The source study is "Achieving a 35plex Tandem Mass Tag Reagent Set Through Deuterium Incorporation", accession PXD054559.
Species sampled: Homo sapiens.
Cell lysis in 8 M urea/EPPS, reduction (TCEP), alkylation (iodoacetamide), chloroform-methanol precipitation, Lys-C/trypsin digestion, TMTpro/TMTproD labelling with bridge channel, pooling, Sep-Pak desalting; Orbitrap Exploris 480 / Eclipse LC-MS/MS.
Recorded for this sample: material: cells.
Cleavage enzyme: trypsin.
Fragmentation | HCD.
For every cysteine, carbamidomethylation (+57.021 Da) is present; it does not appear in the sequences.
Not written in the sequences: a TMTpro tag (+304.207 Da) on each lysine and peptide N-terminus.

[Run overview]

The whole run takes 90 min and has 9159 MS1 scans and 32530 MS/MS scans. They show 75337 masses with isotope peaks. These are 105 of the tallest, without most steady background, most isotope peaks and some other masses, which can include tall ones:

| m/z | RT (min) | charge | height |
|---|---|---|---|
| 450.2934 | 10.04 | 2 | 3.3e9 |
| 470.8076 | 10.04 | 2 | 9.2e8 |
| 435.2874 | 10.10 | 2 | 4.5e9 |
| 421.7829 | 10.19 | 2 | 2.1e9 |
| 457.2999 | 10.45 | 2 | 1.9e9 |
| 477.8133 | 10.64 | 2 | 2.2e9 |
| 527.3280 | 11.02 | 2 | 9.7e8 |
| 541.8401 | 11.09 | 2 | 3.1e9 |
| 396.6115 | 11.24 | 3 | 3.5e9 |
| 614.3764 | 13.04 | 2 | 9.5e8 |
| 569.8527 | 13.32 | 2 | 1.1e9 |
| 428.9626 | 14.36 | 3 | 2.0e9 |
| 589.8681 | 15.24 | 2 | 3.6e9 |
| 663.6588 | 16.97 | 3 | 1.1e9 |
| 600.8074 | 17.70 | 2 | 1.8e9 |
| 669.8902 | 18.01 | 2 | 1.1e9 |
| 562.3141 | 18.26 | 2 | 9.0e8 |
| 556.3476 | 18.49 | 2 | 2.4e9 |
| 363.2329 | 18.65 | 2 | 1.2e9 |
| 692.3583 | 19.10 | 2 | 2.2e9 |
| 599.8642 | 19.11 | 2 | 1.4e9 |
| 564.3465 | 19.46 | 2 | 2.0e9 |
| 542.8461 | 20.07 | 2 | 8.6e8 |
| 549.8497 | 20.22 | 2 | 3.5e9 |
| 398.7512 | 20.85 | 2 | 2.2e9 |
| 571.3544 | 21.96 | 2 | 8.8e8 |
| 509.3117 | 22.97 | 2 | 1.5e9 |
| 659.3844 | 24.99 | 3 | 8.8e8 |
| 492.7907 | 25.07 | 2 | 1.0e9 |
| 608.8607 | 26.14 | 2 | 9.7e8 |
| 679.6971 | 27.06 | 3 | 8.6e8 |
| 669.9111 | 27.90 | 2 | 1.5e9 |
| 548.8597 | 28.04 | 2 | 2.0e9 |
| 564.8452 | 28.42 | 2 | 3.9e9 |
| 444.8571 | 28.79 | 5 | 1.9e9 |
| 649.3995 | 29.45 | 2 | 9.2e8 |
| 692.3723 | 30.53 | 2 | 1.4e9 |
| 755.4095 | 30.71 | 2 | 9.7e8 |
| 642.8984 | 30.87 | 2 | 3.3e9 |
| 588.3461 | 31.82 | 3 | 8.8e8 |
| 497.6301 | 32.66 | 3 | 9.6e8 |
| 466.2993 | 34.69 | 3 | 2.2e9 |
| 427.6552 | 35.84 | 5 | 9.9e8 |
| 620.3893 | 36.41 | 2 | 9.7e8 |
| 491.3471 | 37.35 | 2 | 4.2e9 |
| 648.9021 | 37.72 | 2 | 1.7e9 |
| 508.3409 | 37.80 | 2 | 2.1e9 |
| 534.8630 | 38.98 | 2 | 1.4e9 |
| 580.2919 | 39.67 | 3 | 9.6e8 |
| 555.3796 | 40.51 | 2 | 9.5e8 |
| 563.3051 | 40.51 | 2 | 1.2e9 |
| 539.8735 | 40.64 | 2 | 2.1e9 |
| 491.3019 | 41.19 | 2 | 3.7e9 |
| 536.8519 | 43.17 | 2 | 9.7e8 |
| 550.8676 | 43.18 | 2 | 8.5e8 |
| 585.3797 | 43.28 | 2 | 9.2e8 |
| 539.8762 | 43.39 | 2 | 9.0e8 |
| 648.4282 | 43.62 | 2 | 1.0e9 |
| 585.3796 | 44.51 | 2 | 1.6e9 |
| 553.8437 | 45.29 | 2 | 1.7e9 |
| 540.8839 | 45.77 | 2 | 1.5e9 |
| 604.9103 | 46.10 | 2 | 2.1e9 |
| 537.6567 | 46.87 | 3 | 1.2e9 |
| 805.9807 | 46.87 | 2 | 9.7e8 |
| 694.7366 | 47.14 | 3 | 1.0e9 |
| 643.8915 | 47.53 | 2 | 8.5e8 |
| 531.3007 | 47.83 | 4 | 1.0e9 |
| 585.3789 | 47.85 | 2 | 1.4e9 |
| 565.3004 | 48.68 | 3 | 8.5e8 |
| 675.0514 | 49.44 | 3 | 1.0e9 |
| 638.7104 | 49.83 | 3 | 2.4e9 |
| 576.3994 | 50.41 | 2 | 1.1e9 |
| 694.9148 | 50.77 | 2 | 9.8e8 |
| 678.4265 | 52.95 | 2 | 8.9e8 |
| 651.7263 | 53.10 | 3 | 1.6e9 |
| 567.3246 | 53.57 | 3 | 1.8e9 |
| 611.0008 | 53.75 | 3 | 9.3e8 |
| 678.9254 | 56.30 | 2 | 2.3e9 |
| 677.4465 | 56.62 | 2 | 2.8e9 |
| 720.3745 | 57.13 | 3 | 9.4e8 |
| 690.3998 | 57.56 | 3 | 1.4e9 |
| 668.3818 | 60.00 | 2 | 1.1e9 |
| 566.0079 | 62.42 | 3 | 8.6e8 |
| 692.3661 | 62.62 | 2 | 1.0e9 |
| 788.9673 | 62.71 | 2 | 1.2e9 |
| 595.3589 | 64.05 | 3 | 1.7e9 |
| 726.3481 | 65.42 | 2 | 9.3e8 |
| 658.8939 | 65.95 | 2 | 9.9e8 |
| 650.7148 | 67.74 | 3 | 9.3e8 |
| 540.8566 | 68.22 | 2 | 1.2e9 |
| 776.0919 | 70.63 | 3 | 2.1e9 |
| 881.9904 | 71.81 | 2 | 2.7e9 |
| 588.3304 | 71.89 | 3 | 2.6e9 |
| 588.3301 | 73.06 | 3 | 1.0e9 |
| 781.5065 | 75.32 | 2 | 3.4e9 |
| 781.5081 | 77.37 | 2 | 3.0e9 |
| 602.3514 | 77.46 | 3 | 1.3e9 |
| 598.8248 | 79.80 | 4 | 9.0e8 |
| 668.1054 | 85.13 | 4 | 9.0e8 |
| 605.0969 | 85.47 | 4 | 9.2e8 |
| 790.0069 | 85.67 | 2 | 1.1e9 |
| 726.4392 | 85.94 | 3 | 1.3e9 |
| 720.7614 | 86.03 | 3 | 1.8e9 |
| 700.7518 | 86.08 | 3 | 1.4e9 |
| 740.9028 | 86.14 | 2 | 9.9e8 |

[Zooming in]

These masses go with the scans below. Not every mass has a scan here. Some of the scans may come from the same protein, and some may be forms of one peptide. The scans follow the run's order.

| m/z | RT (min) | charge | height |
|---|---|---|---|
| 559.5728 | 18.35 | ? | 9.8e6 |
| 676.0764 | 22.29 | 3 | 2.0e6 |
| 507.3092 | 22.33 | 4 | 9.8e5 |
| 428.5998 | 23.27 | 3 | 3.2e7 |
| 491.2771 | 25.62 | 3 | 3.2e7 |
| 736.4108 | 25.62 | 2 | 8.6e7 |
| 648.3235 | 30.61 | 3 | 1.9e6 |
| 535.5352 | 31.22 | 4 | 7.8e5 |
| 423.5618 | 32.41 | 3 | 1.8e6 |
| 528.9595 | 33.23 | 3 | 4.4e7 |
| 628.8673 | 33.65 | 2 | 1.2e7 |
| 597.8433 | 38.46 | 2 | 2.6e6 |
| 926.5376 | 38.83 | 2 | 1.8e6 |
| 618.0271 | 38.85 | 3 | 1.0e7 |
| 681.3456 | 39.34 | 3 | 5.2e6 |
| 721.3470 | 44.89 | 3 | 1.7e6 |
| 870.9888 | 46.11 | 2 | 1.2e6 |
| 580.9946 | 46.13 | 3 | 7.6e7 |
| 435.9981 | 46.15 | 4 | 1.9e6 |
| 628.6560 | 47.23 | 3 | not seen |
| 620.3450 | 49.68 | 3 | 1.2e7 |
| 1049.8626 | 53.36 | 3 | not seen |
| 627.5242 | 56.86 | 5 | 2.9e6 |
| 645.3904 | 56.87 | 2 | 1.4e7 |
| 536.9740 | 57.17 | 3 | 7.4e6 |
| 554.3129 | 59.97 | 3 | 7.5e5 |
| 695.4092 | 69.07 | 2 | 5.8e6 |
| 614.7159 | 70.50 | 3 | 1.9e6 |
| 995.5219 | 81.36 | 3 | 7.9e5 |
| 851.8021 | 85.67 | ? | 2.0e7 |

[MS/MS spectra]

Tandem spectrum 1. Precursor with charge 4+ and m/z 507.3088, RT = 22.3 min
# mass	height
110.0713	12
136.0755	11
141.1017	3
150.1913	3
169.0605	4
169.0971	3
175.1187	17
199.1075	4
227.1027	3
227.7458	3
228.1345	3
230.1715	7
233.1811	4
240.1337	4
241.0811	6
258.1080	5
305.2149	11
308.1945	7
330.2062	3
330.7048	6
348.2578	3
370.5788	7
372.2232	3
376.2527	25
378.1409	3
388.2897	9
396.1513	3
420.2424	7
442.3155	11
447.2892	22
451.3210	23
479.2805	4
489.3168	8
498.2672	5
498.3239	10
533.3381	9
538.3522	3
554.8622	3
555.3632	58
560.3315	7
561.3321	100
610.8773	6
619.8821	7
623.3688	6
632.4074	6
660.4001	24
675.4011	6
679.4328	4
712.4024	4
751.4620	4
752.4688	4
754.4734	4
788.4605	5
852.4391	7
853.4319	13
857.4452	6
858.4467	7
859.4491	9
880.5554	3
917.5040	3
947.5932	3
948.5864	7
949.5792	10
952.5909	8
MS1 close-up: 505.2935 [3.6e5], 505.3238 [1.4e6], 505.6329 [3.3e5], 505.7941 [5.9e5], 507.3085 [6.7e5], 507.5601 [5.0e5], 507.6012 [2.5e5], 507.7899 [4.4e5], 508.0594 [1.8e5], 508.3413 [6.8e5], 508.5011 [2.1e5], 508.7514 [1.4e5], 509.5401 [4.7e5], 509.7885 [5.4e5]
Fragment ions: 451.3210 [y1 +K], 442.3155 [y2(2+) +K], 555.3632 [y4(2+) +PE], 370.5788 [y4(3+)], 619.8821 [y5(2+) +E], 376.2527 [b1 +A], 447.2892 [b2 +A], 561.3321 [b3 +N], 660.4001 [b4 +V], 788.4605 [b5 +Q], 917.5040 [b6 +E], 498.3239 [y3-NH3(2+)], 610.8773 [y5-H2O(2+)], 675.4011 [y6-NH3(2+)], 348.2578 [a1], 533.3381 [a3], 632.4074 [a4], 199.1075 [EP-CO internal], 227.1027 [EP internal], 228.1345 [VQ internal], 258.1080 [QE internal], 305.2149 [tag ion]
Possible peptides:
* AANVQEPEKK, confident, 99%
From: Ribosomal RNA processing protein 1 homolog A (RRP1, P56182)

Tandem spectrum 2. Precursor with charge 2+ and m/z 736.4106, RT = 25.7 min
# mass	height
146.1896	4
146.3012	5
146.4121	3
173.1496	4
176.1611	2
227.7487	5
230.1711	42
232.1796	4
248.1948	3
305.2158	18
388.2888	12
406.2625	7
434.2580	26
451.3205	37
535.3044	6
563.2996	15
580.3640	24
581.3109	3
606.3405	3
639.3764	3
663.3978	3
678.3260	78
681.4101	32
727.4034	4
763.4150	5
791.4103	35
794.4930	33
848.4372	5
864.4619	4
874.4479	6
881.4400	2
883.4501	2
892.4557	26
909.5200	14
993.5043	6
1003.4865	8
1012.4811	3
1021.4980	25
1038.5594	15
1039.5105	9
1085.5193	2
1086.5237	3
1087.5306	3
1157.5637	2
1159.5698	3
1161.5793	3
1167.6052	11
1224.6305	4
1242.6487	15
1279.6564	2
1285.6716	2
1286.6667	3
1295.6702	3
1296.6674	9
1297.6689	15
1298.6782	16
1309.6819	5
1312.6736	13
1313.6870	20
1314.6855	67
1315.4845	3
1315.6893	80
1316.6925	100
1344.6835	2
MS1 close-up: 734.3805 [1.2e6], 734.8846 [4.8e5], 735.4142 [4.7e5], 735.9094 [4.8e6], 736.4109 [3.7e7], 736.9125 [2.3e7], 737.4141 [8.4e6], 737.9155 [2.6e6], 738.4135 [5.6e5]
Fragment ions: 451.3205 [y1 +K], 580.3640 [y2 +E], 681.4101 [y3 +T], 794.4930 [y4 +L], 909.5200 [y5 +D], 1038.5594 [y6 +E], 434.2580 [b1 +E], 563.2996 [b2 +E], 678.3260 [b3 +D], 791.4103 [b4 +L], 892.4557 [b5 +T], 1021.4980 [b6 +E], 663.3978 [y3-H2O], 874.4479 [b5-H2O], 1003.4865 [b6-H2O], 406.2625 [a1], 535.3044 [a2], 763.4150 [a4], 864.4619 [a5], 993.5043 [a6], 727.4034 [parent-H2O(2+)], 305.2158 [tag ion]
Possible peptides:
* EEDLTEK, confident, 99%
From: Cystathionine beta-synthase (CBS, P35520)

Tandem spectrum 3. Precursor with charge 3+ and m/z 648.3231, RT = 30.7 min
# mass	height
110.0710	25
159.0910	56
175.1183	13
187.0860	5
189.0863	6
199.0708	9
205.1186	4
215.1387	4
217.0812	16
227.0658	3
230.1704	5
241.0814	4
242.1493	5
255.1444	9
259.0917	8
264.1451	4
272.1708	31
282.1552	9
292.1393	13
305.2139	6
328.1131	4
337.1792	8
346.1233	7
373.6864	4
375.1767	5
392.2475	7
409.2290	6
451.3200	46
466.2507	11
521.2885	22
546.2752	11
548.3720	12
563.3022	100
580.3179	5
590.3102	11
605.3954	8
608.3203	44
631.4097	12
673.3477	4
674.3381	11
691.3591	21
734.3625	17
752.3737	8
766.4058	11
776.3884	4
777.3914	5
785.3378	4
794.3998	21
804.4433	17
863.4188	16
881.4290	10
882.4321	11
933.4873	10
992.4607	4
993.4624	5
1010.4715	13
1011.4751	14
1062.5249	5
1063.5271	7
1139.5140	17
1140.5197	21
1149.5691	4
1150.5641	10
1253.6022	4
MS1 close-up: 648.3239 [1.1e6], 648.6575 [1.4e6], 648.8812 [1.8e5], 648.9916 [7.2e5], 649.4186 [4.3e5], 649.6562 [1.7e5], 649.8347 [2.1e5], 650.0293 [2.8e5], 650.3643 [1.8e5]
Fragment ions: 175.1183 [y1 +R], 272.1708 [y2 +P], 409.2290 [y3 +H], 205.1186 [y3(2+)], 466.2507 [y4 +G], 563.3022 [y5 +P], 282.1552 [y5(2+)], 691.3591 [y6 +Q], 804.4433 [y7 +L], 933.4873 [y8 +E], 1062.5249 [y9 +E], 1149.5691 [y10 +S], 392.2475 [b1 +S], 521.2885 [b2 +E], 608.3203 [b3 +S], 794.3998 [b4 +W], 881.4290 [b5 +S], 1010.4715 [b6 +E], 1139.5140 [b7 +E], 255.1444 [y2-NH3], 546.2752 [y5-NH3], 674.3381 [y6-NH3], 590.3102 [b3-H2O], 776.3884 [b4-H2O], 863.4188 [b5-H2O], 992.4607 [b6-H2O], 580.3179 [a3], 766.4058 [a4], 189.0863 [ES-CO internal], 199.0708 [ES-H2O internal], 217.0812 [ES internal], 241.0814 [EE-H2O internal], 242.1493 [LQ internal], 259.0917 [EE internal], 292.1393 [PGH internal], 328.1131 [SEE-H2O internal], 346.1233 [SEE internal], 110.0710 [imm(H)], 159.0910 [imm(W)], 305.2139 [tag ion], 882.4321 [b5 13C], 993.4624 [b6-H2O 13C], 1011.4751 [b6 13C], 1140.5197 [b7 13C]
Possible peptides:
* SESWSEELQPGHPR, confident, 99%
From: Junctional cadherin 5-associated protein (JCAD, Q9P266)

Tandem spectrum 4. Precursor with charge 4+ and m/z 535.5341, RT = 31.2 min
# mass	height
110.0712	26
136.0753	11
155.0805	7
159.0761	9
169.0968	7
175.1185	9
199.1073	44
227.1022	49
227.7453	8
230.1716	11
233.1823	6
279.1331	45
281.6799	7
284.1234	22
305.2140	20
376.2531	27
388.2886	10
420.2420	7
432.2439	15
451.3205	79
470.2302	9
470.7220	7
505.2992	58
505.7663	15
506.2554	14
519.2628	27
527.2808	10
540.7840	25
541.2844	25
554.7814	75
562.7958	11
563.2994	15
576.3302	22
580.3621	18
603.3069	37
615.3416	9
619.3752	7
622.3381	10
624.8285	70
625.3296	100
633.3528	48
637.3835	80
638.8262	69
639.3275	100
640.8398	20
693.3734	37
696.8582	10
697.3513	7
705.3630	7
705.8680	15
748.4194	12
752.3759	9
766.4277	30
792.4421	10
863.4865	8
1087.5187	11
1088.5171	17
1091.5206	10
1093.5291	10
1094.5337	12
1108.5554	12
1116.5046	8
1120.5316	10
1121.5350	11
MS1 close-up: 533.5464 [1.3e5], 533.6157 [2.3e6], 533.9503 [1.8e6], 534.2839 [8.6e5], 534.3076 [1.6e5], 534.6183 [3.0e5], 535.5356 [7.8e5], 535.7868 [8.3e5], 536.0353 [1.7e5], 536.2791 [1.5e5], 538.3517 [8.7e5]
Fragment ions: none made
Possible peptides: not identified

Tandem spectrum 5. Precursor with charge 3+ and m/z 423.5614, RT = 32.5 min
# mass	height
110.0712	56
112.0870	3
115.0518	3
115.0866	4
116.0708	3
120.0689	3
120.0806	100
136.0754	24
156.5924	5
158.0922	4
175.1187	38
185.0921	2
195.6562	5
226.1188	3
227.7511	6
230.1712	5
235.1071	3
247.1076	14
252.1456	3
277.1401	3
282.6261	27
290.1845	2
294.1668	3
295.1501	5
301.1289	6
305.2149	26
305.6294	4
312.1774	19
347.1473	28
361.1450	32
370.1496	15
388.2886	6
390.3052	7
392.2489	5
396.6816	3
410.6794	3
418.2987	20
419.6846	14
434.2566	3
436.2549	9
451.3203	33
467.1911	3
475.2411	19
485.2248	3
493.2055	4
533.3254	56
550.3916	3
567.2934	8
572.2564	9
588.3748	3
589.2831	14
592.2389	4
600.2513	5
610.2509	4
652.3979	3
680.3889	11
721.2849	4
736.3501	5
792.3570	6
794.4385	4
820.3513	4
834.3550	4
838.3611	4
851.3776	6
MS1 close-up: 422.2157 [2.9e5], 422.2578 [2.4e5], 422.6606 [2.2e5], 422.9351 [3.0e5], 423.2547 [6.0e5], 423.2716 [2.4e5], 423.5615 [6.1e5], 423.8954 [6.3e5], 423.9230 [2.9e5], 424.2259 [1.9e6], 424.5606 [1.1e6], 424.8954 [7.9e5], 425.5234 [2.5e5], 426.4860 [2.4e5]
Fragment ions: 175.1187 [y1 +R], 312.1774 [y2 +H], 156.5924 [y2(2+)], 475.2411 [y3 +Y], 589.2831 [y4 +N], 736.3501 [y5 +F], 851.3776 [y6 +D], 418.2987 [b1 +L], 533.3254 [b2 +D], 680.3889 [b3 +F], 794.4385 [b4 +N], 158.0922 [y1-NH3], 294.1668 [y2-H2O], 572.2564 [y4-NH3], 834.3550 [y6-NH3], 390.3052 [a1], 652.3979 [a3], 301.1289 [YH internal], 110.0712 [imm(H)], 112.0870 [imm(R-NH3)], 120.0806 [imm(F)], 136.0754 [imm(Y)], 305.2149 [tag ion]
Possible peptides:
* LDFNYHR, confident, 99%
From: Carboxypeptidase M (CPM, P14384)

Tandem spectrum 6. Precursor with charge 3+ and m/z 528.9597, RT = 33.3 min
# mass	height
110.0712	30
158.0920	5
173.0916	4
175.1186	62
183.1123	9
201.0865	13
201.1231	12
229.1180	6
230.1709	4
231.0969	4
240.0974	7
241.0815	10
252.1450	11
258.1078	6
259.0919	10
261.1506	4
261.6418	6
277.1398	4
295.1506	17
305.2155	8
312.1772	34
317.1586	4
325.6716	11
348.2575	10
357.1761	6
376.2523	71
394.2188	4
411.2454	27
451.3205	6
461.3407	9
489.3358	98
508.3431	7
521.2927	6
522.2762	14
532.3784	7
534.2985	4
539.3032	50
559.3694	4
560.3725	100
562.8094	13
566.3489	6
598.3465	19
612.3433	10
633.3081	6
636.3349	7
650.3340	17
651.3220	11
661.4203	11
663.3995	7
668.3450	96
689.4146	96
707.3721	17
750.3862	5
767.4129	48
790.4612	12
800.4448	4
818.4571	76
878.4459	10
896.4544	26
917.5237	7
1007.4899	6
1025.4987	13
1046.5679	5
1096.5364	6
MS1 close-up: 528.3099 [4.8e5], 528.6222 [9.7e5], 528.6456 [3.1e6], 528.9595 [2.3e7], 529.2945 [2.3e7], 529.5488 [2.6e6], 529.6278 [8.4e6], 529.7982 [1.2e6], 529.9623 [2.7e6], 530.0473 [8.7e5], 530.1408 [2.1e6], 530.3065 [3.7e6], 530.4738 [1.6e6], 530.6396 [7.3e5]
Fragment ions: 175.1186 [y1 +R], 312.1772 [y2 +H], 411.2454 [y3 +V], 539.3032 [y4 +Q], 668.3450 [y5 +E], 767.4129 [y6 +V], 896.4544 [y7 +E], 1025.4987 [y8 +E], 1096.5364 [y9 +A], 376.2523 [b1 +A], 489.3358 [b2 +L], 560.3725 [b3 +A], 689.4146 [b4 +E], 818.4571 [b5 +E], 917.5237 [b6 +V], 1046.5679 [b7 +E], 158.0920 [y1-NH3], 295.1506 [y2-NH3], 394.2188 [y3-NH3], 521.2927 [y4-H2O], 522.2762 [y4-NH3], 261.6418 [y4-NH3(2+)], 650.3340 [y5-H2O], 651.3220 [y5-NH3], 325.6716 [y5-H2O(2+)], 750.3862 [y6-NH3], 878.4459 [y7-H2O], 1007.4899 [y8-H2O], 800.4448 [b5-H2O], 348.2575 [a1], 461.3407 [a2], 532.3784 [a3], 661.4203 [a4], 790.4612 [a5], 173.0916 [AE-CO internal], 201.0865 [AE internal], 201.1231 [EV-CO internal], 229.1180 [EV internal], 231.0969 [EE-CO internal], 240.0974 [EQ-H2O internal], 241.0815 [EE-H2O internal], 258.1078 [EQ internal], 259.0919 [EE internal], 357.1761 [VEQ internal], 110.0712 [imm(H)], 305.2155 [tag ion]
Possible peptides:
* ALAEEVEQVHR, confident, 99%
From: Apolipoprotein L2 (APOL2, Q9BQE5)

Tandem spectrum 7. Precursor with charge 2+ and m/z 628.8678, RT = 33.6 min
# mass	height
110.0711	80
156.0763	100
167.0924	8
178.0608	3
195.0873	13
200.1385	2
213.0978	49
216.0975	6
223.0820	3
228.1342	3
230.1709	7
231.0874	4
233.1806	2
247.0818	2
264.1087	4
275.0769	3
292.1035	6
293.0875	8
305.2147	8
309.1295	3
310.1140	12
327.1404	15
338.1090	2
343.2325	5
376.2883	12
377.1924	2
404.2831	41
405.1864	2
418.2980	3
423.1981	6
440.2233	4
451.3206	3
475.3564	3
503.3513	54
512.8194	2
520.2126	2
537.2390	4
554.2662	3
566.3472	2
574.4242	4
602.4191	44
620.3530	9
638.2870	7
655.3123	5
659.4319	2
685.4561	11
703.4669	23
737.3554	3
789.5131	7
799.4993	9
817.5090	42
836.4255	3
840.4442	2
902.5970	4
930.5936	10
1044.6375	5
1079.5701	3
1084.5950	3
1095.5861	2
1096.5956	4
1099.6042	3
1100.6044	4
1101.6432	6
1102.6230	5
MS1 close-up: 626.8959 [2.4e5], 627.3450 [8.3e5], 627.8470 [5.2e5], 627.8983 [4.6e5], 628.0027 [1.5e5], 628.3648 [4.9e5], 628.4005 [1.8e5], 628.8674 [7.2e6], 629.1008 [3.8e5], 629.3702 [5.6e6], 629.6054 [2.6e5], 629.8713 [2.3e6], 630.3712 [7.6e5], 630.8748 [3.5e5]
Fragment ions: 156.0763 [y1 +H], 213.0978 [y2 +G], 327.1404 [y3 +N], 440.2233 [y4 +L], 554.2662 [y5 +N], 655.3123 [y6 +T], 404.2831 [b1 +V], 503.3513 [b2 +V], 602.4191 [b3 +V], 703.4669 [b4 +T], 817.5090 [b5 +N], 930.5936 [b6 +L], 1044.6375 [b7 +N], 195.0873 [y2-H2O], 309.1295 [y3-H2O], 310.1140 [y3-NH3], 423.1981 [y4-NH3], 537.2390 [y5-NH3], 638.2870 [y6-NH3], 737.3554 [y7-NH3], 836.4255 [y8-NH3], 685.4561 [b4-H2O], 799.4993 [b5-H2O], 376.2883 [a1], 475.3564 [a2], 574.4242 [a3], 789.5131 [a5], 902.5970 [a6], 620.3530 [parent-NH3(2+)], 200.1385 [NL-CO internal], 216.0975 [TN internal], 228.1342 [NL internal], 110.0711 [imm(H)], 305.2147 [tag ion]
Possible peptides:
* VVVTNLNGH, confident, 99%
From: Elongator complex protein 2 (ELP2, Q6IA86)

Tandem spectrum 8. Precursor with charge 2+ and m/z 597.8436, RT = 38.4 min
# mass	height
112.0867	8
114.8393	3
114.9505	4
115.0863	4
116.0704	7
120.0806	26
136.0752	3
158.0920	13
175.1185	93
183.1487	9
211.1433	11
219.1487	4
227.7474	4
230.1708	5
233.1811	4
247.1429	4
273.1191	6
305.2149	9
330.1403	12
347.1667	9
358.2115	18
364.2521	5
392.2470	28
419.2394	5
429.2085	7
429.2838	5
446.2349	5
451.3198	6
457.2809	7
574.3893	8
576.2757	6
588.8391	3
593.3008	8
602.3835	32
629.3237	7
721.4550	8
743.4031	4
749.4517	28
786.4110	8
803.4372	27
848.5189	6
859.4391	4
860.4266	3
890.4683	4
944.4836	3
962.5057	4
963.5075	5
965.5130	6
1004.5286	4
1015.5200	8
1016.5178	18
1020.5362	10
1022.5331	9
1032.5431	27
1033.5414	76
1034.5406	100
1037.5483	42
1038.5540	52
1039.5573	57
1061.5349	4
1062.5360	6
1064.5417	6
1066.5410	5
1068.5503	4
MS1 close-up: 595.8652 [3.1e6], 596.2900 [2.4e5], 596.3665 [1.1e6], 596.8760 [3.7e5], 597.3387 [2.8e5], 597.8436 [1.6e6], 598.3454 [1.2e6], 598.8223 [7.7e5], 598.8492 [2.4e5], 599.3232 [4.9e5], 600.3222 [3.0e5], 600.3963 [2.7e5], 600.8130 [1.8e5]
Fragment ions: 175.1185 [y1 +R], 347.1667 [y3 +GD], 446.2349 [y4 +V], 593.3008 [y5 +F], 803.4372 [y7 +PL], 392.2470 [b1 +S], 602.3835 [b3 +PL], 749.4517 [b4 +F], 848.5189 [b5 +V], 158.0920 [y1-NH3], 273.1191 [y2-NH3], 330.1403 [y3-NH3], 429.2085 [y4-NH3], 576.2757 [y5-NH3], 786.4110 [y7-NH3], 364.2521 [a1], 574.3893 [a3], 721.4550 [a4], 588.8391 [parent-H2O(2+)], 358.2115 [PLF internal], 457.2809 [PLFV internal], 629.3237 [PLFVGD internal], 112.0867 [imm(R-NH3)], 120.0806 [imm(F)], 305.2149 [tag ion]
Possible peptides:
* SPLFVGDR, confident, 99%
From: Junctional cadherin 5-associated protein (JCAD, Q9P266)

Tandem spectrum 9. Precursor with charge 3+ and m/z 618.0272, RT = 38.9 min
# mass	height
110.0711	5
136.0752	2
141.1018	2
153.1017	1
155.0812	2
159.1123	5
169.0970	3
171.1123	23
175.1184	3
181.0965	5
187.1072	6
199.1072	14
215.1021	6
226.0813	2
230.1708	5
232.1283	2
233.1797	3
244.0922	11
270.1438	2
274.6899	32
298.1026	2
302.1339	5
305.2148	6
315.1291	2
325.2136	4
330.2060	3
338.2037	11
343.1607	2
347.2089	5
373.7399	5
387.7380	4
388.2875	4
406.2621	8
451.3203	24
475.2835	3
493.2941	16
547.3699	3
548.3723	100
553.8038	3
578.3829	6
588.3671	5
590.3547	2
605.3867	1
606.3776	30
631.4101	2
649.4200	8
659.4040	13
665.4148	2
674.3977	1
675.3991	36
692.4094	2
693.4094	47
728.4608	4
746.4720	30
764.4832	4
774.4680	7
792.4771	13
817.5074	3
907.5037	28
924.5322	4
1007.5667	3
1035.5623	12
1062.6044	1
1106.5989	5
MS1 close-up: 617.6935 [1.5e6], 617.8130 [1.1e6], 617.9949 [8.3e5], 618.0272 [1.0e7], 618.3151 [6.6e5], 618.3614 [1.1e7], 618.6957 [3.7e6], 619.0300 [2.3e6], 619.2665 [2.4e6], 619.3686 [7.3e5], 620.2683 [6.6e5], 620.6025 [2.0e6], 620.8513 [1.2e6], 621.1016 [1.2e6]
Fragment ions: 451.3203 [y1 +K], 548.3723 [y2 +P], 274.6899 [y2(2+)], 649.4200 [y3 +T], 325.2136 [y3(2+)], 746.4720 [y4 +P], 373.7399 [y4(2+)], 817.5074 [y5 +A], 406.2621 [b1 +T], 493.2941 [b2 +S], 606.3776 [b3 +L], 693.4094 [b4 +S], 792.4771 [b5 +V], 907.5037 [b6 +D], 1035.5623 [b7 +Q], 1106.5989 [b8 +A], 631.4101 [y3-H2O], 728.4608 [y4-H2O], 475.2835 [b2-H2O], 588.3671 [b3-H2O], 675.3991 [b4-H2O], 774.4680 [b5-H2O], 578.3829 [a3], 665.4148 [a4], 764.4832 [a5], 1007.5667 [a7], 141.1018 [AP-CO internal], 159.1123 [SV-CO internal], 169.0970 [AP internal], 171.1123 [PT-CO internal], 181.0965 [PT-H2O internal], 187.1072 [SV internal], 199.1072 [PT internal], 215.1021 [VD internal], 244.0922 [DQ internal], 270.1438 [APT internal], 302.1339 [SVD internal], 315.1291 [DQA internal], 343.1607 [VDQ internal], 305.2148 [tag ion]
Possible peptides:
* TSLSVDQAPTPK, confident, 99%
From: Junctional cadherin 5-associated protein (JCAD, Q9P266)

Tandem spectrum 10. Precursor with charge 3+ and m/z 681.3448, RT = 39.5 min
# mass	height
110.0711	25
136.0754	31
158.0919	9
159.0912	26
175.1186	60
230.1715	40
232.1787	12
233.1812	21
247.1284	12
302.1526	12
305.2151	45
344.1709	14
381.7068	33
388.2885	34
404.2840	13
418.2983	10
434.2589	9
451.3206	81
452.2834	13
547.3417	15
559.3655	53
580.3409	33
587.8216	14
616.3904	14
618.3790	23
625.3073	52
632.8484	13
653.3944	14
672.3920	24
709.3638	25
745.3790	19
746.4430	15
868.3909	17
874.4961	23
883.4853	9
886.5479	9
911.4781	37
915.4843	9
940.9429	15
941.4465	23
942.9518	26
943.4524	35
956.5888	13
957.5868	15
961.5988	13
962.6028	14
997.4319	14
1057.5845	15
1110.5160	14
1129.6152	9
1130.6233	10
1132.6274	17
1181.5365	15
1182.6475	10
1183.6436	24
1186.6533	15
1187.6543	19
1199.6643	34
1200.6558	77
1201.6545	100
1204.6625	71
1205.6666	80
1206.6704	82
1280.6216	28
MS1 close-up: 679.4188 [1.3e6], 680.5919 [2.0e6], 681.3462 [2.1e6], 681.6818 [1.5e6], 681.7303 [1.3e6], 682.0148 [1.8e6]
Fragment ions: 175.1186 [y1 +R], 625.3073 [y4 +TYW], 868.3909 [y6 +QD], 997.4319 [y7 +E], 1110.5160 [y8 +L], 1280.6216 [y10 +VA], 381.7068 [b4(2+)], 587.8216 [b8(2+)], 709.3638 [b10(2+) +QD], 158.0919 [y1-NH3], 344.1709 [y2-NH3], 745.3790 [b4-NH3], 915.4843 [b6-NH3], 136.0754 [imm(Y)], 159.0912 [imm(W)], 305.2151 [tag ion]
Possible peptides:
* GREDVALEQDTYWR, confident, 99%
From: Microtubule-associated protein 1A (MAP1A, P78559)

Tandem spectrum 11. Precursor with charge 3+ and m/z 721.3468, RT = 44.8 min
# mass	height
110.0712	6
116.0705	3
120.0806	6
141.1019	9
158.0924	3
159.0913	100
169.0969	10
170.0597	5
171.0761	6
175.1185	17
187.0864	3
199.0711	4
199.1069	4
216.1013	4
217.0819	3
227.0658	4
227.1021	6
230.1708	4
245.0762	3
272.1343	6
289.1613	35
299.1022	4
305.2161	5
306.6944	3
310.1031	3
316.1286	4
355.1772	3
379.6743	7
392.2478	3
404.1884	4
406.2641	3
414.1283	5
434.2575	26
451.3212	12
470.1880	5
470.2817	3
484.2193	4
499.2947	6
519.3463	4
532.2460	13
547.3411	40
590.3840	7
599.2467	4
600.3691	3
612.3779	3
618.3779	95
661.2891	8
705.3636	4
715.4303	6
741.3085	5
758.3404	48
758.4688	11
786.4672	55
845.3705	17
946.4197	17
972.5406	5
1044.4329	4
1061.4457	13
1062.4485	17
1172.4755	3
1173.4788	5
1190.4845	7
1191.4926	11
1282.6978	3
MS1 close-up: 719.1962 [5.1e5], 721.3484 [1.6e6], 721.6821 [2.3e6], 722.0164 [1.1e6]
Fragment ions: 175.1185 [y1 +R], 289.1613 [y2 +N], 404.1884 [y3 +D], 532.2460 [y4 +Q], 661.2891 [y5 +E], 758.3404 [y6 +P], 379.6743 [y6(2+)], 845.3705 [y7 +S], 946.4197 [y8 +T], 1061.4457 [y9 +D], 1190.4845 [y10 +E], 434.2575 [b1 +E], 547.3411 [b2 +L], 618.3779 [b3 +A], 715.4303 [b4 +P], 786.4672 [b5 +A], 972.5406 [b6 +W], 158.0924 [y1-NH3], 272.1343 [y2-NH3], 741.3085 [y6-NH3], 1172.4755 [y10-H2O], 600.3691 [b3-H2O], 406.2641 [a1], 519.3463 [a2], 590.3840 [a3], 758.4688 [a5], 141.1019 [AP-CO internal], 169.0969 [AP internal], 199.0711 [DT-H2O internal], 199.1069 [PE-CO internal], 217.0819 [DT internal], 227.0658 [ED-H2O internal], 227.1021 [PE internal], 245.0762 [ED internal], 316.1286 [WE internal], 355.1772 [PAW internal], 470.1880 [PEQD internal], 484.2193 [PAWE internal], 599.2467 [PAWED internal], 159.0913 [imm(W)], 305.2161 [tag ion], 1062.4485 [y9 13C]
Possible peptides:
* ELAPAWEDTSPEQDNR, confident, 99%
From: Microtubule-associated protein 1A (MAP1A, P78559)

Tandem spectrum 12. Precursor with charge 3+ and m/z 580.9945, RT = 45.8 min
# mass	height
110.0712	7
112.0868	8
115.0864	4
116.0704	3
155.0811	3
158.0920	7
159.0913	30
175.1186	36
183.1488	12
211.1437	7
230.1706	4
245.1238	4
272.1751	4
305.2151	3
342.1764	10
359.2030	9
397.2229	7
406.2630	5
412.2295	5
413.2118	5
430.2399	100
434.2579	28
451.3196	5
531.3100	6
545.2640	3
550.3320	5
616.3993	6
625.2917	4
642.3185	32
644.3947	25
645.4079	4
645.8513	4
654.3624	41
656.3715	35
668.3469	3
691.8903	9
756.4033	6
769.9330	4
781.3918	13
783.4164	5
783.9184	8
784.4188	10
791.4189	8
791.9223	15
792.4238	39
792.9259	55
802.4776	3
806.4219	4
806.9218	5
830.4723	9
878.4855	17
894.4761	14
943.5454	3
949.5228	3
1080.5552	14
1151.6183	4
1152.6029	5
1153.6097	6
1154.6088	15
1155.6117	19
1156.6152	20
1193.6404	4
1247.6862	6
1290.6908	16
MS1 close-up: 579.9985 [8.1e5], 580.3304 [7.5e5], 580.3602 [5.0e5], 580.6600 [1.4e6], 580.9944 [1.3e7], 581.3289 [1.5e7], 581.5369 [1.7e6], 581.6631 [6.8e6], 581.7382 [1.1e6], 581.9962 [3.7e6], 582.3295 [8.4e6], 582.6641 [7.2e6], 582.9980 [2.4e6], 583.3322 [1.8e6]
Fragment ions: 175.1186 [y1 +R], 359.2030 [y3 +PS], 430.2399 [y4 +A], 545.2640 [y5 +D], 642.3185 [y6 +P], 654.3624 [y11(2+)], 434.2579 [b1 +E], 531.3100 [b2 +P], 644.3947 [b3 +L], 830.4723 [b4 +W], 550.3320 [b6(2+) +IR], 656.3715 [b8(2+) +PD], 691.8903 [b9(2+) +A], 158.0920 [y1-NH3], 245.1238 [y2-NH3], 342.1764 [y3-NH3], 412.2295 [y4-H2O], 413.2118 [y4-NH3], 625.2917 [y6-NH3], 781.3918 [y7-NH3], 894.4761 [y8-NH3], 1080.5552 [y9-NH3], 1193.6404 [y10-NH3], 1290.6908 [y11-NH3], 645.8513 [y11-NH3(2+)], 406.2630 [a1], 616.3993 [a3], 802.4776 [a4], 183.1488 [PL-CO internal], 211.1437 [PL internal], 397.2229 [PLW internal], 112.0868 [imm(R-NH3)], 159.0913 [imm(W)], 305.2151 [tag ion]
Possible peptides:
* EPLWIRPDAPSR, confident, 99%
From: Cystathionine beta-synthase (CBS, P35520)

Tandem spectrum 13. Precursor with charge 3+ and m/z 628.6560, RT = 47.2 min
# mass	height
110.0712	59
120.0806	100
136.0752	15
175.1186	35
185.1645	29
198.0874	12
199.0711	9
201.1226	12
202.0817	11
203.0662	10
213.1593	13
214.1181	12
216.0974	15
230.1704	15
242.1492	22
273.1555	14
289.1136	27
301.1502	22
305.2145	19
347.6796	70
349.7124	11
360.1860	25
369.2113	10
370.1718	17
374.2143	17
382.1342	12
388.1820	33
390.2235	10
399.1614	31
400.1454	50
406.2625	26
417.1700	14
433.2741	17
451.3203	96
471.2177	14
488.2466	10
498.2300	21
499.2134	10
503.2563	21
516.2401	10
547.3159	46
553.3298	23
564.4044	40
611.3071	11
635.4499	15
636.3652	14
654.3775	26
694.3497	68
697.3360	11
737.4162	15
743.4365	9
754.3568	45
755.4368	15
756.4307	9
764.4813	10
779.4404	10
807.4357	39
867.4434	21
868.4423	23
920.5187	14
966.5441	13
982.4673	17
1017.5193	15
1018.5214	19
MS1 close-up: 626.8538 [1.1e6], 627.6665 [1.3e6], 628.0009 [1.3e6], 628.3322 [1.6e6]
Fragment ions: 175.1186 [y1 +R], 374.2143 [y3 +QA], 503.2563 [y4 +E], 697.3360 [y6 +GH], 754.3568 [y7 +G], 867.4434 [y8 +L], 982.4673 [y9 +D], 406.2625 [b1 +T], 553.3298 [b2 +F], 654.3775 [b3 +T], 1017.5193 [b6 +TFD], 636.3652 [b3-H2O], 737.4162 [b4-H2O], 110.0712 [imm(H)], 120.0806 [imm(F)], 305.2145 [tag ion], 868.4423 [y8 13C], 1018.5214 [b6 13C]
Possible peptides:
* TFTTFDLGGHEQAR, confident, 99%
From: Small COPII coat GTPase SAR1A (SAR1A, Q9NR31)

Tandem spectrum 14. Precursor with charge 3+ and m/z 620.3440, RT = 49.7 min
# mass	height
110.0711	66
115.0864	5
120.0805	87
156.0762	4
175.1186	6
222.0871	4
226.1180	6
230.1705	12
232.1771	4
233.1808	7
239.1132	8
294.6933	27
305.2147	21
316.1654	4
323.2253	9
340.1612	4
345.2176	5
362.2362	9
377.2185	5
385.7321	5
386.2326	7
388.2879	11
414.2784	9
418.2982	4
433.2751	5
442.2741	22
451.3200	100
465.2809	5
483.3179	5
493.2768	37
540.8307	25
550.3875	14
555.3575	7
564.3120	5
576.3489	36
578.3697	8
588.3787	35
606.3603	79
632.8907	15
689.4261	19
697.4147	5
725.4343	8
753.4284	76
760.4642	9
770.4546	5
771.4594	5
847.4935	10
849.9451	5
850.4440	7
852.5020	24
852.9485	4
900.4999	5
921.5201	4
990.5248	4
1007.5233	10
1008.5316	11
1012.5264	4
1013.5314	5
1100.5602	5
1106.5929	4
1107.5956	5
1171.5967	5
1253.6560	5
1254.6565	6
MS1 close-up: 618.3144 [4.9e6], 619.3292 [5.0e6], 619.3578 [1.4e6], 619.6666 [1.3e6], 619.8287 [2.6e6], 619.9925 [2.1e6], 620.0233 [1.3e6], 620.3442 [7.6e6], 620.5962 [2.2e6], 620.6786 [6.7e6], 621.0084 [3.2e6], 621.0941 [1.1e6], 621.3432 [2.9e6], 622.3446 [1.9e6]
Fragment ions: 451.3200 [y1 +K], 588.3787 [y2 +H], 294.6933 [y2(2+)], 689.4261 [y3 +T], 345.2176 [y3(2+)], 760.4642 [y4 +A], 847.4935 [y5 +S], 1007.5233 [y6 +C], 1106.5929 [y7 +V], 1253.6560 [y8 +F], 362.2362 [b1 +G], 493.2768 [b2 +M], 606.3603 [b3 +I], 753.4284 [b4 +F], 852.5020 [b5 +V], 1012.5264 [b6 +C], 465.2809 [a2], 578.3697 [a3], 725.4343 [a4], 239.1132 [TH internal], 110.0711 [imm(H)], 120.0805 [imm(F)], 305.2147 [tag ion], 1008.5316 [y6 13C], 1013.5314 [b6 13C], 1107.5956 [y7 13C], 1254.6565 [y8 13C]
Possible peptides:
* GMIFVCSATHK, confident, 99%
From: Splicing factor 3B subunit 3 (SF3B3, Q15393)

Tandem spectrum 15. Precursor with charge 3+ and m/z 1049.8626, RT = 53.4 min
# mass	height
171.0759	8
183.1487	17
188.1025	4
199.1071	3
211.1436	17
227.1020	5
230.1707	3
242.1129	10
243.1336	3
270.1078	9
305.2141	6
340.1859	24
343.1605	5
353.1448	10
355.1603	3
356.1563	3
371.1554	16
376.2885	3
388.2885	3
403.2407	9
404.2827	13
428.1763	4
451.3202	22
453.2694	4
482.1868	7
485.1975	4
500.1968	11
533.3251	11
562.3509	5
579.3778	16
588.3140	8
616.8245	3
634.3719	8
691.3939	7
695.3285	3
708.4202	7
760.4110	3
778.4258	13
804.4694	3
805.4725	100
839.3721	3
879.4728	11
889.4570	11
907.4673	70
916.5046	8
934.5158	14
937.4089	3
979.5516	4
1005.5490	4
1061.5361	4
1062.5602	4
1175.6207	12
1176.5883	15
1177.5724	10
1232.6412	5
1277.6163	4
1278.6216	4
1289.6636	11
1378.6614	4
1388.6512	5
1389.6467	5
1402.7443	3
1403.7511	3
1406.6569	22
Fragment ions: 451.3202 [y1 +K], 579.3778 [y2 +Q], 708.4202 [y3 +E], 805.4725 [y4 +P], 403.2407 [y4(2+)], 934.5158 [y5 +E], 1005.5490 [y6 +A], 1175.6207 [y8 +P(+15.99)G], 588.3140 [y8(2+)], 1232.6412 [y9 +G], 616.8245 [y9(2+)], 1289.6636 [y10 +G], 1402.7443 [y11 +L], 404.2827 [b1 +V], 533.3251 [b2 +E], 634.3719 [b3 +T], 691.3939 [b4 +G], 778.4258 [b5 +S], 907.4673 [b6 +E], 1061.5361 [b8 +PG], 1277.6163 [b10 +DT], 1406.6569 [b11 +E], 562.3509 [y2-NH3], 916.5046 [y5-H2O], 760.4110 [b5-H2O], 889.4570 [b6-H2O], 1388.6512 [b11-H2O], 376.2885 [a1], 879.4728 [a6], 1378.6614 [a11], 171.0759 [GP(+15.99) internal], 183.1487 [PL-CO internal], 199.1071 [EP-CO internal], 211.1436 [PL internal], 227.1020 [EP internal], 242.1129 [P(+15.99)GA internal], 243.1336 [LE internal], 270.1078 [PGD internal], 340.1859 [EPL internal], 355.1603 [PEQ internal], 371.1554 [GSEP internal], 453.2694 [PLEL internal], 500.1968 [PGDTE internal], 305.2141 [tag ion], 1278.6216 [b10 13C], 1389.6467 [b11-H2O 13C], 1403.7511 [y11 13C]
Possible peptides:
* VETGSEPGDTEPLELGGP(+15.99)GAEPEQK, leaning, 75%
From: Hypoxia up-regulated protein 1 (HYOU1, Q9Y4L1), if the peptide is right

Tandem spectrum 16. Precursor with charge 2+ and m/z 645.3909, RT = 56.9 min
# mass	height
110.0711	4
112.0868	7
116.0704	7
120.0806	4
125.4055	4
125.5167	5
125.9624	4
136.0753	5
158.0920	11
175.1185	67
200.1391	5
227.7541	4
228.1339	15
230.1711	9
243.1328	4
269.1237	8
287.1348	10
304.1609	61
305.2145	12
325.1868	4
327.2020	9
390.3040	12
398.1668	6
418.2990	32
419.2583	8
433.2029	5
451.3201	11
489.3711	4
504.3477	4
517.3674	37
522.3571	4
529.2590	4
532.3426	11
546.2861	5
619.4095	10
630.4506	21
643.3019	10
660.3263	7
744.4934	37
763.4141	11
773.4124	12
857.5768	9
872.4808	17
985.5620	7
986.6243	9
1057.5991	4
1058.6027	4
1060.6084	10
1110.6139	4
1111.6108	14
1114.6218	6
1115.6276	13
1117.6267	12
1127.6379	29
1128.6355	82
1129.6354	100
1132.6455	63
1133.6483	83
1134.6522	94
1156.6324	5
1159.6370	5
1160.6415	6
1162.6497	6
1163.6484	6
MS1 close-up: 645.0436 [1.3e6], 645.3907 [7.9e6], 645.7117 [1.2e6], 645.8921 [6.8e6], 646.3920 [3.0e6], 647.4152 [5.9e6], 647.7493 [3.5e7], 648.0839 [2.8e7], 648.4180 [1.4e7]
Fragment ions: 175.1185 [y1 +R], 304.1609 [y2 +E], 433.2029 [y3 +E], 546.2861 [y4 +L], 660.3263 [y5 +N], 773.4124 [y6 +I], 872.4808 [y7 +V], 418.2990 [b1 +L], 517.3674 [b2 +V], 630.4506 [b3 +I], 744.4934 [b4 +N], 857.5768 [b5 +L], 986.6243 [b6 +E], 158.0920 [y1-NH3], 287.1348 [y2-NH3], 529.2590 [y4-NH3], 643.3019 [y5-NH3], 390.3040 [a1], 489.3711 [a2], 327.2020 [VIN internal], 112.0868 [imm(R-NH3)], 305.2145 [tag ion]
Possible peptides:
* LVINLEER, confident, 99%
From: Polycomb group RING finger protein 6 (PCGF6, Q9BYE7)

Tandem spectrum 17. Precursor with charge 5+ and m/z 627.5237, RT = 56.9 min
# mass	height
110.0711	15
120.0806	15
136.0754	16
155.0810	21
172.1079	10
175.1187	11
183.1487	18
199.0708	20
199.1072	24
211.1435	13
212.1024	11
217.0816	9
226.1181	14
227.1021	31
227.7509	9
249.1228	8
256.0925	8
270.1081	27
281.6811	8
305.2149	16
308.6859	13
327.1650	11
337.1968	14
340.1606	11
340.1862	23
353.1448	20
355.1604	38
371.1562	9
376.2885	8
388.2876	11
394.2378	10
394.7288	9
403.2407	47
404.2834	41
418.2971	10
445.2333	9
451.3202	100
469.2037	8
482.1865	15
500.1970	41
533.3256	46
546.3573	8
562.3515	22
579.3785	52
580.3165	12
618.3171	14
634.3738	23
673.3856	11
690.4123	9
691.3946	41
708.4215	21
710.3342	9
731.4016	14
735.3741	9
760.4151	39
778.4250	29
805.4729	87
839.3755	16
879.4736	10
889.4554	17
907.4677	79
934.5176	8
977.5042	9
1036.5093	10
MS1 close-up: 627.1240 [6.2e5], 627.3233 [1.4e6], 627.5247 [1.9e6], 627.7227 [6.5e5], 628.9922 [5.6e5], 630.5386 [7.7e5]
Fragment ions: 451.3202 [y1 +K], 579.3785 [y2 +Q], 708.4215 [y3 +E], 805.4729 [y4 +P], 403.2407 [y4(2+)], 934.5176 [y5 +E], 580.3165 [y8(2+) +PGA], 404.2834 [b1 +V], 533.3256 [b2 +E], 634.3738 [b3 +T], 691.3946 [b4 +G], 778.4250 [b5 +S], 907.4677 [b6 +E], 562.3515 [y2-NH3], 281.6811 [y2-NH3(2+)], 690.4123 [y3-H2O], 394.2378 [y4-H2O(2+)], 394.7288 [y4-NH3(2+)], 673.3856 [b4-H2O], 760.4151 [b5-H2O], 889.4554 [b6-H2O], 376.2885 [a1], 879.4736 [a6], 155.0810 [PG internal], 183.1487 [PL-CO internal], 199.0708 [SE-H2O internal], 199.1072 [EP-CO internal], 211.1435 [PL internal], 212.1024 [GGP internal], 217.0816 [SE internal], 226.1181 [PGA internal], 227.1021 [EP internal], 270.1081 [PGD internal], 340.1862 [EPL internal], 355.1604 [PEQ internal], 371.1562 [GSEP internal], 500.1970 [PGDTE internal], 305.2149 [tag ion]
Possible peptides:
* VETGSEPGDTEPLELGGPGAEPEQK with an M+2 precursor, confident, 99%
From: Hypoxia up-regulated protein 1 (HYOU1, Q9Y4L1)

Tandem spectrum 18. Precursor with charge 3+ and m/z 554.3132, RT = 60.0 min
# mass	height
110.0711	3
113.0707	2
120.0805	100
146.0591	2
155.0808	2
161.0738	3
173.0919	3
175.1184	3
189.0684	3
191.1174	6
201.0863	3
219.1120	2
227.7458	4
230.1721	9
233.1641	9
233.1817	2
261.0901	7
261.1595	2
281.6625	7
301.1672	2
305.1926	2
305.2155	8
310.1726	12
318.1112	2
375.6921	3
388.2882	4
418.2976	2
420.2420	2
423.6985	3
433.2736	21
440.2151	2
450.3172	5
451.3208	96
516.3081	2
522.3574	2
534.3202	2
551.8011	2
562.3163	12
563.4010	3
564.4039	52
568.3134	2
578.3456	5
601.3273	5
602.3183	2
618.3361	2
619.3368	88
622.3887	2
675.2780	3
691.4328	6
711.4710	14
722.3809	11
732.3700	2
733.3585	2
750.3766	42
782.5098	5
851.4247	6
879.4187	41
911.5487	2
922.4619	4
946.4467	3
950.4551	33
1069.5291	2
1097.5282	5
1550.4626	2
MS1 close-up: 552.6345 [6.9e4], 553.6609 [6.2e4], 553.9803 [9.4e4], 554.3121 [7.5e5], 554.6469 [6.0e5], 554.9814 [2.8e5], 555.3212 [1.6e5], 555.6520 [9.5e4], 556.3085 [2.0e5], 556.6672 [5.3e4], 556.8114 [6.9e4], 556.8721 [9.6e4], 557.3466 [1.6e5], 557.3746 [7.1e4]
Fragment ions: 451.3208 [y1 +K], 564.4039 [y2 +L], 711.4710 [y3 +F], 782.5098 [y4 +A], 911.5487 [y5 +E], 433.2736 [b1 +Q], 562.3163 [b2 +E], 619.3368 [b3 +G], 750.3766 [b4 +M], 879.4187 [b5 +E], 950.4551 [b6 +A], 1097.5282 [b7 +F], 601.3273 [b3-H2O], 732.3700 [b4-H2O], 733.3585 [b4-NH3], 534.3202 [a2], 722.3809 [a4], 851.4247 [a5], 922.4619 [a6], 1069.5291 [a7], 161.0738 [GM-CO internal], 173.0919 [EA-CO internal], 189.0684 [GM internal], 191.1174 [AF-CO internal], 201.0863 [EA internal], 219.1120 [AF internal], 233.1641 [FL-CO internal], 261.0901 [ME internal], 261.1595 [FL internal], 318.1112 [EGM internal], 120.0805 [imm(F)], 305.2155 [tag ion]
Possible peptides:
* QEGMEAFLK, confident, 99%
From: Carboxypeptidase M (CPM, P14384)

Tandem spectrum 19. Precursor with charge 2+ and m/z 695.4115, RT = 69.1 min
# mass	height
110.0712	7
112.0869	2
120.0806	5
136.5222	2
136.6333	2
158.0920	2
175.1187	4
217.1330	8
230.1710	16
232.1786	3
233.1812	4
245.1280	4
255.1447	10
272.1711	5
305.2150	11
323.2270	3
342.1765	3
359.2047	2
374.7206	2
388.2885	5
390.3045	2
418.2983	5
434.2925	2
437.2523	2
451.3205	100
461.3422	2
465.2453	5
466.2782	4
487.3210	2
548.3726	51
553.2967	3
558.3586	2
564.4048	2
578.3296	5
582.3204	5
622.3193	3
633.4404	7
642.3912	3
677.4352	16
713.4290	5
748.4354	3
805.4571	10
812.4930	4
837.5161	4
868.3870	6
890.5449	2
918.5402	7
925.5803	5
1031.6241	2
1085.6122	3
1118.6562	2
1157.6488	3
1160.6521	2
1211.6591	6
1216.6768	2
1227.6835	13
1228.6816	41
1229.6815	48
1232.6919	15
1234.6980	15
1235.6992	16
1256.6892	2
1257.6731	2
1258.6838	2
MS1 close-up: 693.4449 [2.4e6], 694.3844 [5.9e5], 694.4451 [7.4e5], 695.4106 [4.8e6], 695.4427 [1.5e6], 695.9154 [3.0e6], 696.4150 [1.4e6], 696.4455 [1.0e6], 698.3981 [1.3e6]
Fragment ions: 175.1187 [y1 +R], 272.1711 [y2 +P], 359.2047 [y3 +S], 642.3912 [y6 +GLL], 713.4290 [y7 +A], 812.4930 [y8 +V], 925.5803 [y9 +L], 465.2453 [b1 +C], 578.3296 [b2 +L], 748.4354 [b4 +VA], 805.4571 [b5 +G], 918.5402 [b6 +L], 1031.6241 [b7 +L], 1118.6562 [b8 +S], 158.0920 [y1-NH3], 255.1447 [y2-NH3], 342.1765 [y3-NH3], 437.2523 [a1], 890.5449 [a6], 112.0869 [imm(R-NH3)], 305.2150 [tag ion]
Possible peptides:
* CLVAGLLSPR, fairly confident, 90%
From: Protein ELYS (AHCTF1, Q8WYP5)

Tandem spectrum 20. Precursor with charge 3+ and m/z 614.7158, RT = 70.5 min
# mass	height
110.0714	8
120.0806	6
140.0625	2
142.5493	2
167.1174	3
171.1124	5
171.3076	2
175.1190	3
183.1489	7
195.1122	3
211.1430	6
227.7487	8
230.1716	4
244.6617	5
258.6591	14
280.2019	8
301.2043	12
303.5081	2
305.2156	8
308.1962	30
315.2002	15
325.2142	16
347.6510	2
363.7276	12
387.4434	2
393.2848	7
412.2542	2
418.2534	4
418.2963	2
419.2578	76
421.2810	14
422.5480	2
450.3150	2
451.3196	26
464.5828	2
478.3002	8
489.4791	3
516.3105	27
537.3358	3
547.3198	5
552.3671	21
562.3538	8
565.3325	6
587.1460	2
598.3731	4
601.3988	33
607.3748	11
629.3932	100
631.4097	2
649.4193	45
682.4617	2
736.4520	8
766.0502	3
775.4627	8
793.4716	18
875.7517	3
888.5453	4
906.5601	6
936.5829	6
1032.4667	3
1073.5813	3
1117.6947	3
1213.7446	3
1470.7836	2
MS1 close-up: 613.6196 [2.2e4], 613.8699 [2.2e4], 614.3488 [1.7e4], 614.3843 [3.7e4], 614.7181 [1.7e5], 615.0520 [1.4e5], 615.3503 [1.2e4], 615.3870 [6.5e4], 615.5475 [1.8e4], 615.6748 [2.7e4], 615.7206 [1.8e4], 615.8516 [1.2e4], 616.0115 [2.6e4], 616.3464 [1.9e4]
Fragment ions: 451.3196 [y1 +K], 552.3671 [y2 +T], 649.4193 [y3 +P], 325.2142 [y3(2+)], 736.4520 [y4 +S], 793.4716 [y5 +G], 906.5601 [y6 +L], 1213.7446 [y9 +PPI], 607.3748 [y9(2+)], 419.2578 [b1 +N], 516.3105 [b2 +P], 629.3932 [b3 +L], 936.5829 [b6 +PPI], 631.4097 [y3-H2O], 775.4627 [y5-H2O], 888.5453 [y6-H2O], 598.3731 [y9-H2O(2+)], 601.3988 [a3], 167.1174 [PP-CO internal], 171.1124 [LG internal], 183.1489 [PL-CO internal], 195.1122 [PP internal], 211.1430 [PL internal], 308.1962 [PLP internal], 421.2810 [LPPI internal], 478.3002 [PPILG internal], 565.3325 [PPILGS internal], 305.2156 [tag ion]
Possible peptides:
* NPLPPILGSPTK, confident, 99%
From: Serine/threonine-protein kinase ULK1 (ULK1, O75385)

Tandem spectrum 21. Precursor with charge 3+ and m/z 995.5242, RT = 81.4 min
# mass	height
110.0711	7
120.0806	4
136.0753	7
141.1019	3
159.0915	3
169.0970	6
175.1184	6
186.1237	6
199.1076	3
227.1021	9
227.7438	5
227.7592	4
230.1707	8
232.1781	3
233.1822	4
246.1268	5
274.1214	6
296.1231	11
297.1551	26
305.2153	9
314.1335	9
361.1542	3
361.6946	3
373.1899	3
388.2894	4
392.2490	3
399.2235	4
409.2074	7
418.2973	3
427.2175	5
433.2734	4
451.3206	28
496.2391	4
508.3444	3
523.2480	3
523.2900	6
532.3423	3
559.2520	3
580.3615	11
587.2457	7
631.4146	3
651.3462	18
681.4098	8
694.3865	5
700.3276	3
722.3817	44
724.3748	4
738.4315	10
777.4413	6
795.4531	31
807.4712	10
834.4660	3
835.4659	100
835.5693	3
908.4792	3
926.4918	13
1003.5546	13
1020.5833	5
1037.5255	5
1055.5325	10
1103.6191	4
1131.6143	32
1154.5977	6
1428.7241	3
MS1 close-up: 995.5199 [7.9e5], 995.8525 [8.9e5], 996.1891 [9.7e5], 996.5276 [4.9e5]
Fragment ions: 451.3206 [y1 +K], 580.3615 [y2 +E], 681.4098 [y3 +T], 738.4315 [y4 +G], 795.4531 [y5 +G], 926.4918 [y6 +M], 1055.5325 [y7 +E], 1154.5977 [y8 +V], 392.2490 [b1 +S], 523.2900 [b2 +M], 651.3462 [b3 +Q], 722.3817 [b4 +A], 835.4659 [b5 +L], 1003.5546 [b7 +PA], 1131.6143 [b8 +Q], 777.4413 [y5-H2O], 908.4792 [y6-H2O], 1037.5255 [y7-H2O], 694.3865 [a4], 807.4712 [a5], 1103.6191 [a8], 141.1019 [PA-CO internal], 169.0970 [PA internal], 199.1076 [PE-CO internal], 227.1021 [PE internal], 246.1268 [LC-CO internal], 274.1214 [LC internal], 296.1231 [PES-H2O internal], 297.1551 [PAQ internal], 314.1335 [PES internal], 361.1542 [SLC internal], 373.1899 [CIV internal], 427.2175 [PESL internal], 523.2480 [PAQPE internal], 587.2457 [PESLC internal], 305.2153 [tag ion]
Possible peptides:
* SMQALPAQPESLCIVEMGGTEK, fairly confident, 90%
From: Splicing factor 3B subunit 3 (SF3B3, Q15393)

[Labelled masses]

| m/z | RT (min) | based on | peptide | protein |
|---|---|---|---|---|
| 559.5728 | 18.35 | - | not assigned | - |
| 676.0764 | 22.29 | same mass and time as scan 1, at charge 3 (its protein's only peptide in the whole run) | AANVQEPEKK | RRP1 (rests on one peptide) |
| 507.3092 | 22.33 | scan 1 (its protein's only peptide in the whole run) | AANVQEPEKK | RRP1 (rests on one peptide) |
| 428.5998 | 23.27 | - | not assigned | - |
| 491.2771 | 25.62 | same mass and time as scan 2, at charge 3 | EEDLTEK | CBS |
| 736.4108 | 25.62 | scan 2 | EEDLTEK | CBS |
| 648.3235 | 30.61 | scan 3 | SESWSEELQPGHPR | JCAD |
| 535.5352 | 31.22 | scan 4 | not assigned | - |
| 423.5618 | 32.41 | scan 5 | LDFNYHR | CPM |
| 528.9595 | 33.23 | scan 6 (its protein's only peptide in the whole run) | ALAEEVEQVHR | APOL2 (rests on one peptide) |
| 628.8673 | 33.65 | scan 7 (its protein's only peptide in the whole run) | VVVTNLNGH | ELP2 (rests on one peptide) |
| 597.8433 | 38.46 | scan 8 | SPLFVGDR | JCAD |
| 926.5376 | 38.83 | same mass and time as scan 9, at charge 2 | TSLSVDQAPTPK | JCAD |
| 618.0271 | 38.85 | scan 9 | TSLSVDQAPTPK | JCAD |
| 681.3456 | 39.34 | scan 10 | GREDVALEQDTYWR | MAP1A |
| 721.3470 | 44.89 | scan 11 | ELAPAWEDTSPEQDNR | MAP1A |
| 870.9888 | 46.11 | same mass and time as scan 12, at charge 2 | EPLWIRPDAPSR | CBS |
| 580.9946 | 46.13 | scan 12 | EPLWIRPDAPSR | CBS |
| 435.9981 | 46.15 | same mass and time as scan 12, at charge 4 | EPLWIRPDAPSR | CBS |
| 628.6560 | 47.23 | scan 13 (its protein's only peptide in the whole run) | TFTTFDLGGHEQAR | SAR1A (rests on one peptide) |
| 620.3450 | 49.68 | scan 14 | GMIFVCSATHK | SF3B3 |
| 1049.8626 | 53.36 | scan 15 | VETGSEPGDTEPLELGGP(+15.99)GAEPEQK (uncertain) | HYOU1, if the peptide is right |
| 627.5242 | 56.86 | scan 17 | VETGSEPGDTEPLELGGPGAEPEQK with an M+2 precursor | HYOU1 |
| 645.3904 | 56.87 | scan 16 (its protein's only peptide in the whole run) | LVINLEER | PCGF6 (rests on one peptide) |
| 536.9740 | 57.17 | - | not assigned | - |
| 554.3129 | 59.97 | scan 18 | QEGMEAFLK | CPM |
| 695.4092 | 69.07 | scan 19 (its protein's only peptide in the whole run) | CLVAGLLSPR | AHCTF1 (rests on one peptide) |
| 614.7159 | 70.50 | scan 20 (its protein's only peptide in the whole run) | NPLPPILGSPTK | ULK1 (rests on one peptide) |
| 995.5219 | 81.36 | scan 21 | SMQALPAQPESLCIVEMGGTEK | SF3B3 |
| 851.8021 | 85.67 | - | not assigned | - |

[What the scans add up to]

- Scans 2 and 12: 2 peptides of Cystathionine beta-synthase (CBS, P35520). These scans cover residues 40-51 and 399-405 of its 551 residues.
- Scans 3, 8 and 9: 3 peptides of Junctional cadherin 5-associated protein (JCAD, Q9P266). These scans cover residues 767-778, 913-926 and 1156-1163 of its 1359 residues.
- Scans 5 and 18: 2 peptides of Carboxypeptidase M (CPM, P14384). These scans cover residues 18-33 of its 443 residues.
- Scans 10 and 11: 2 peptides of Microtubule-associated protein 1A (MAP1A, P78559). These scans cover residues 1666-1681 and 1685-1698 of its 2803 residues.
- Scans 14 and 21: 2 peptides of Splicing factor 3B subunit 3 (SF3B3, Q15393). These scans cover residues 284-294 and 629-650 of its 1217 residues.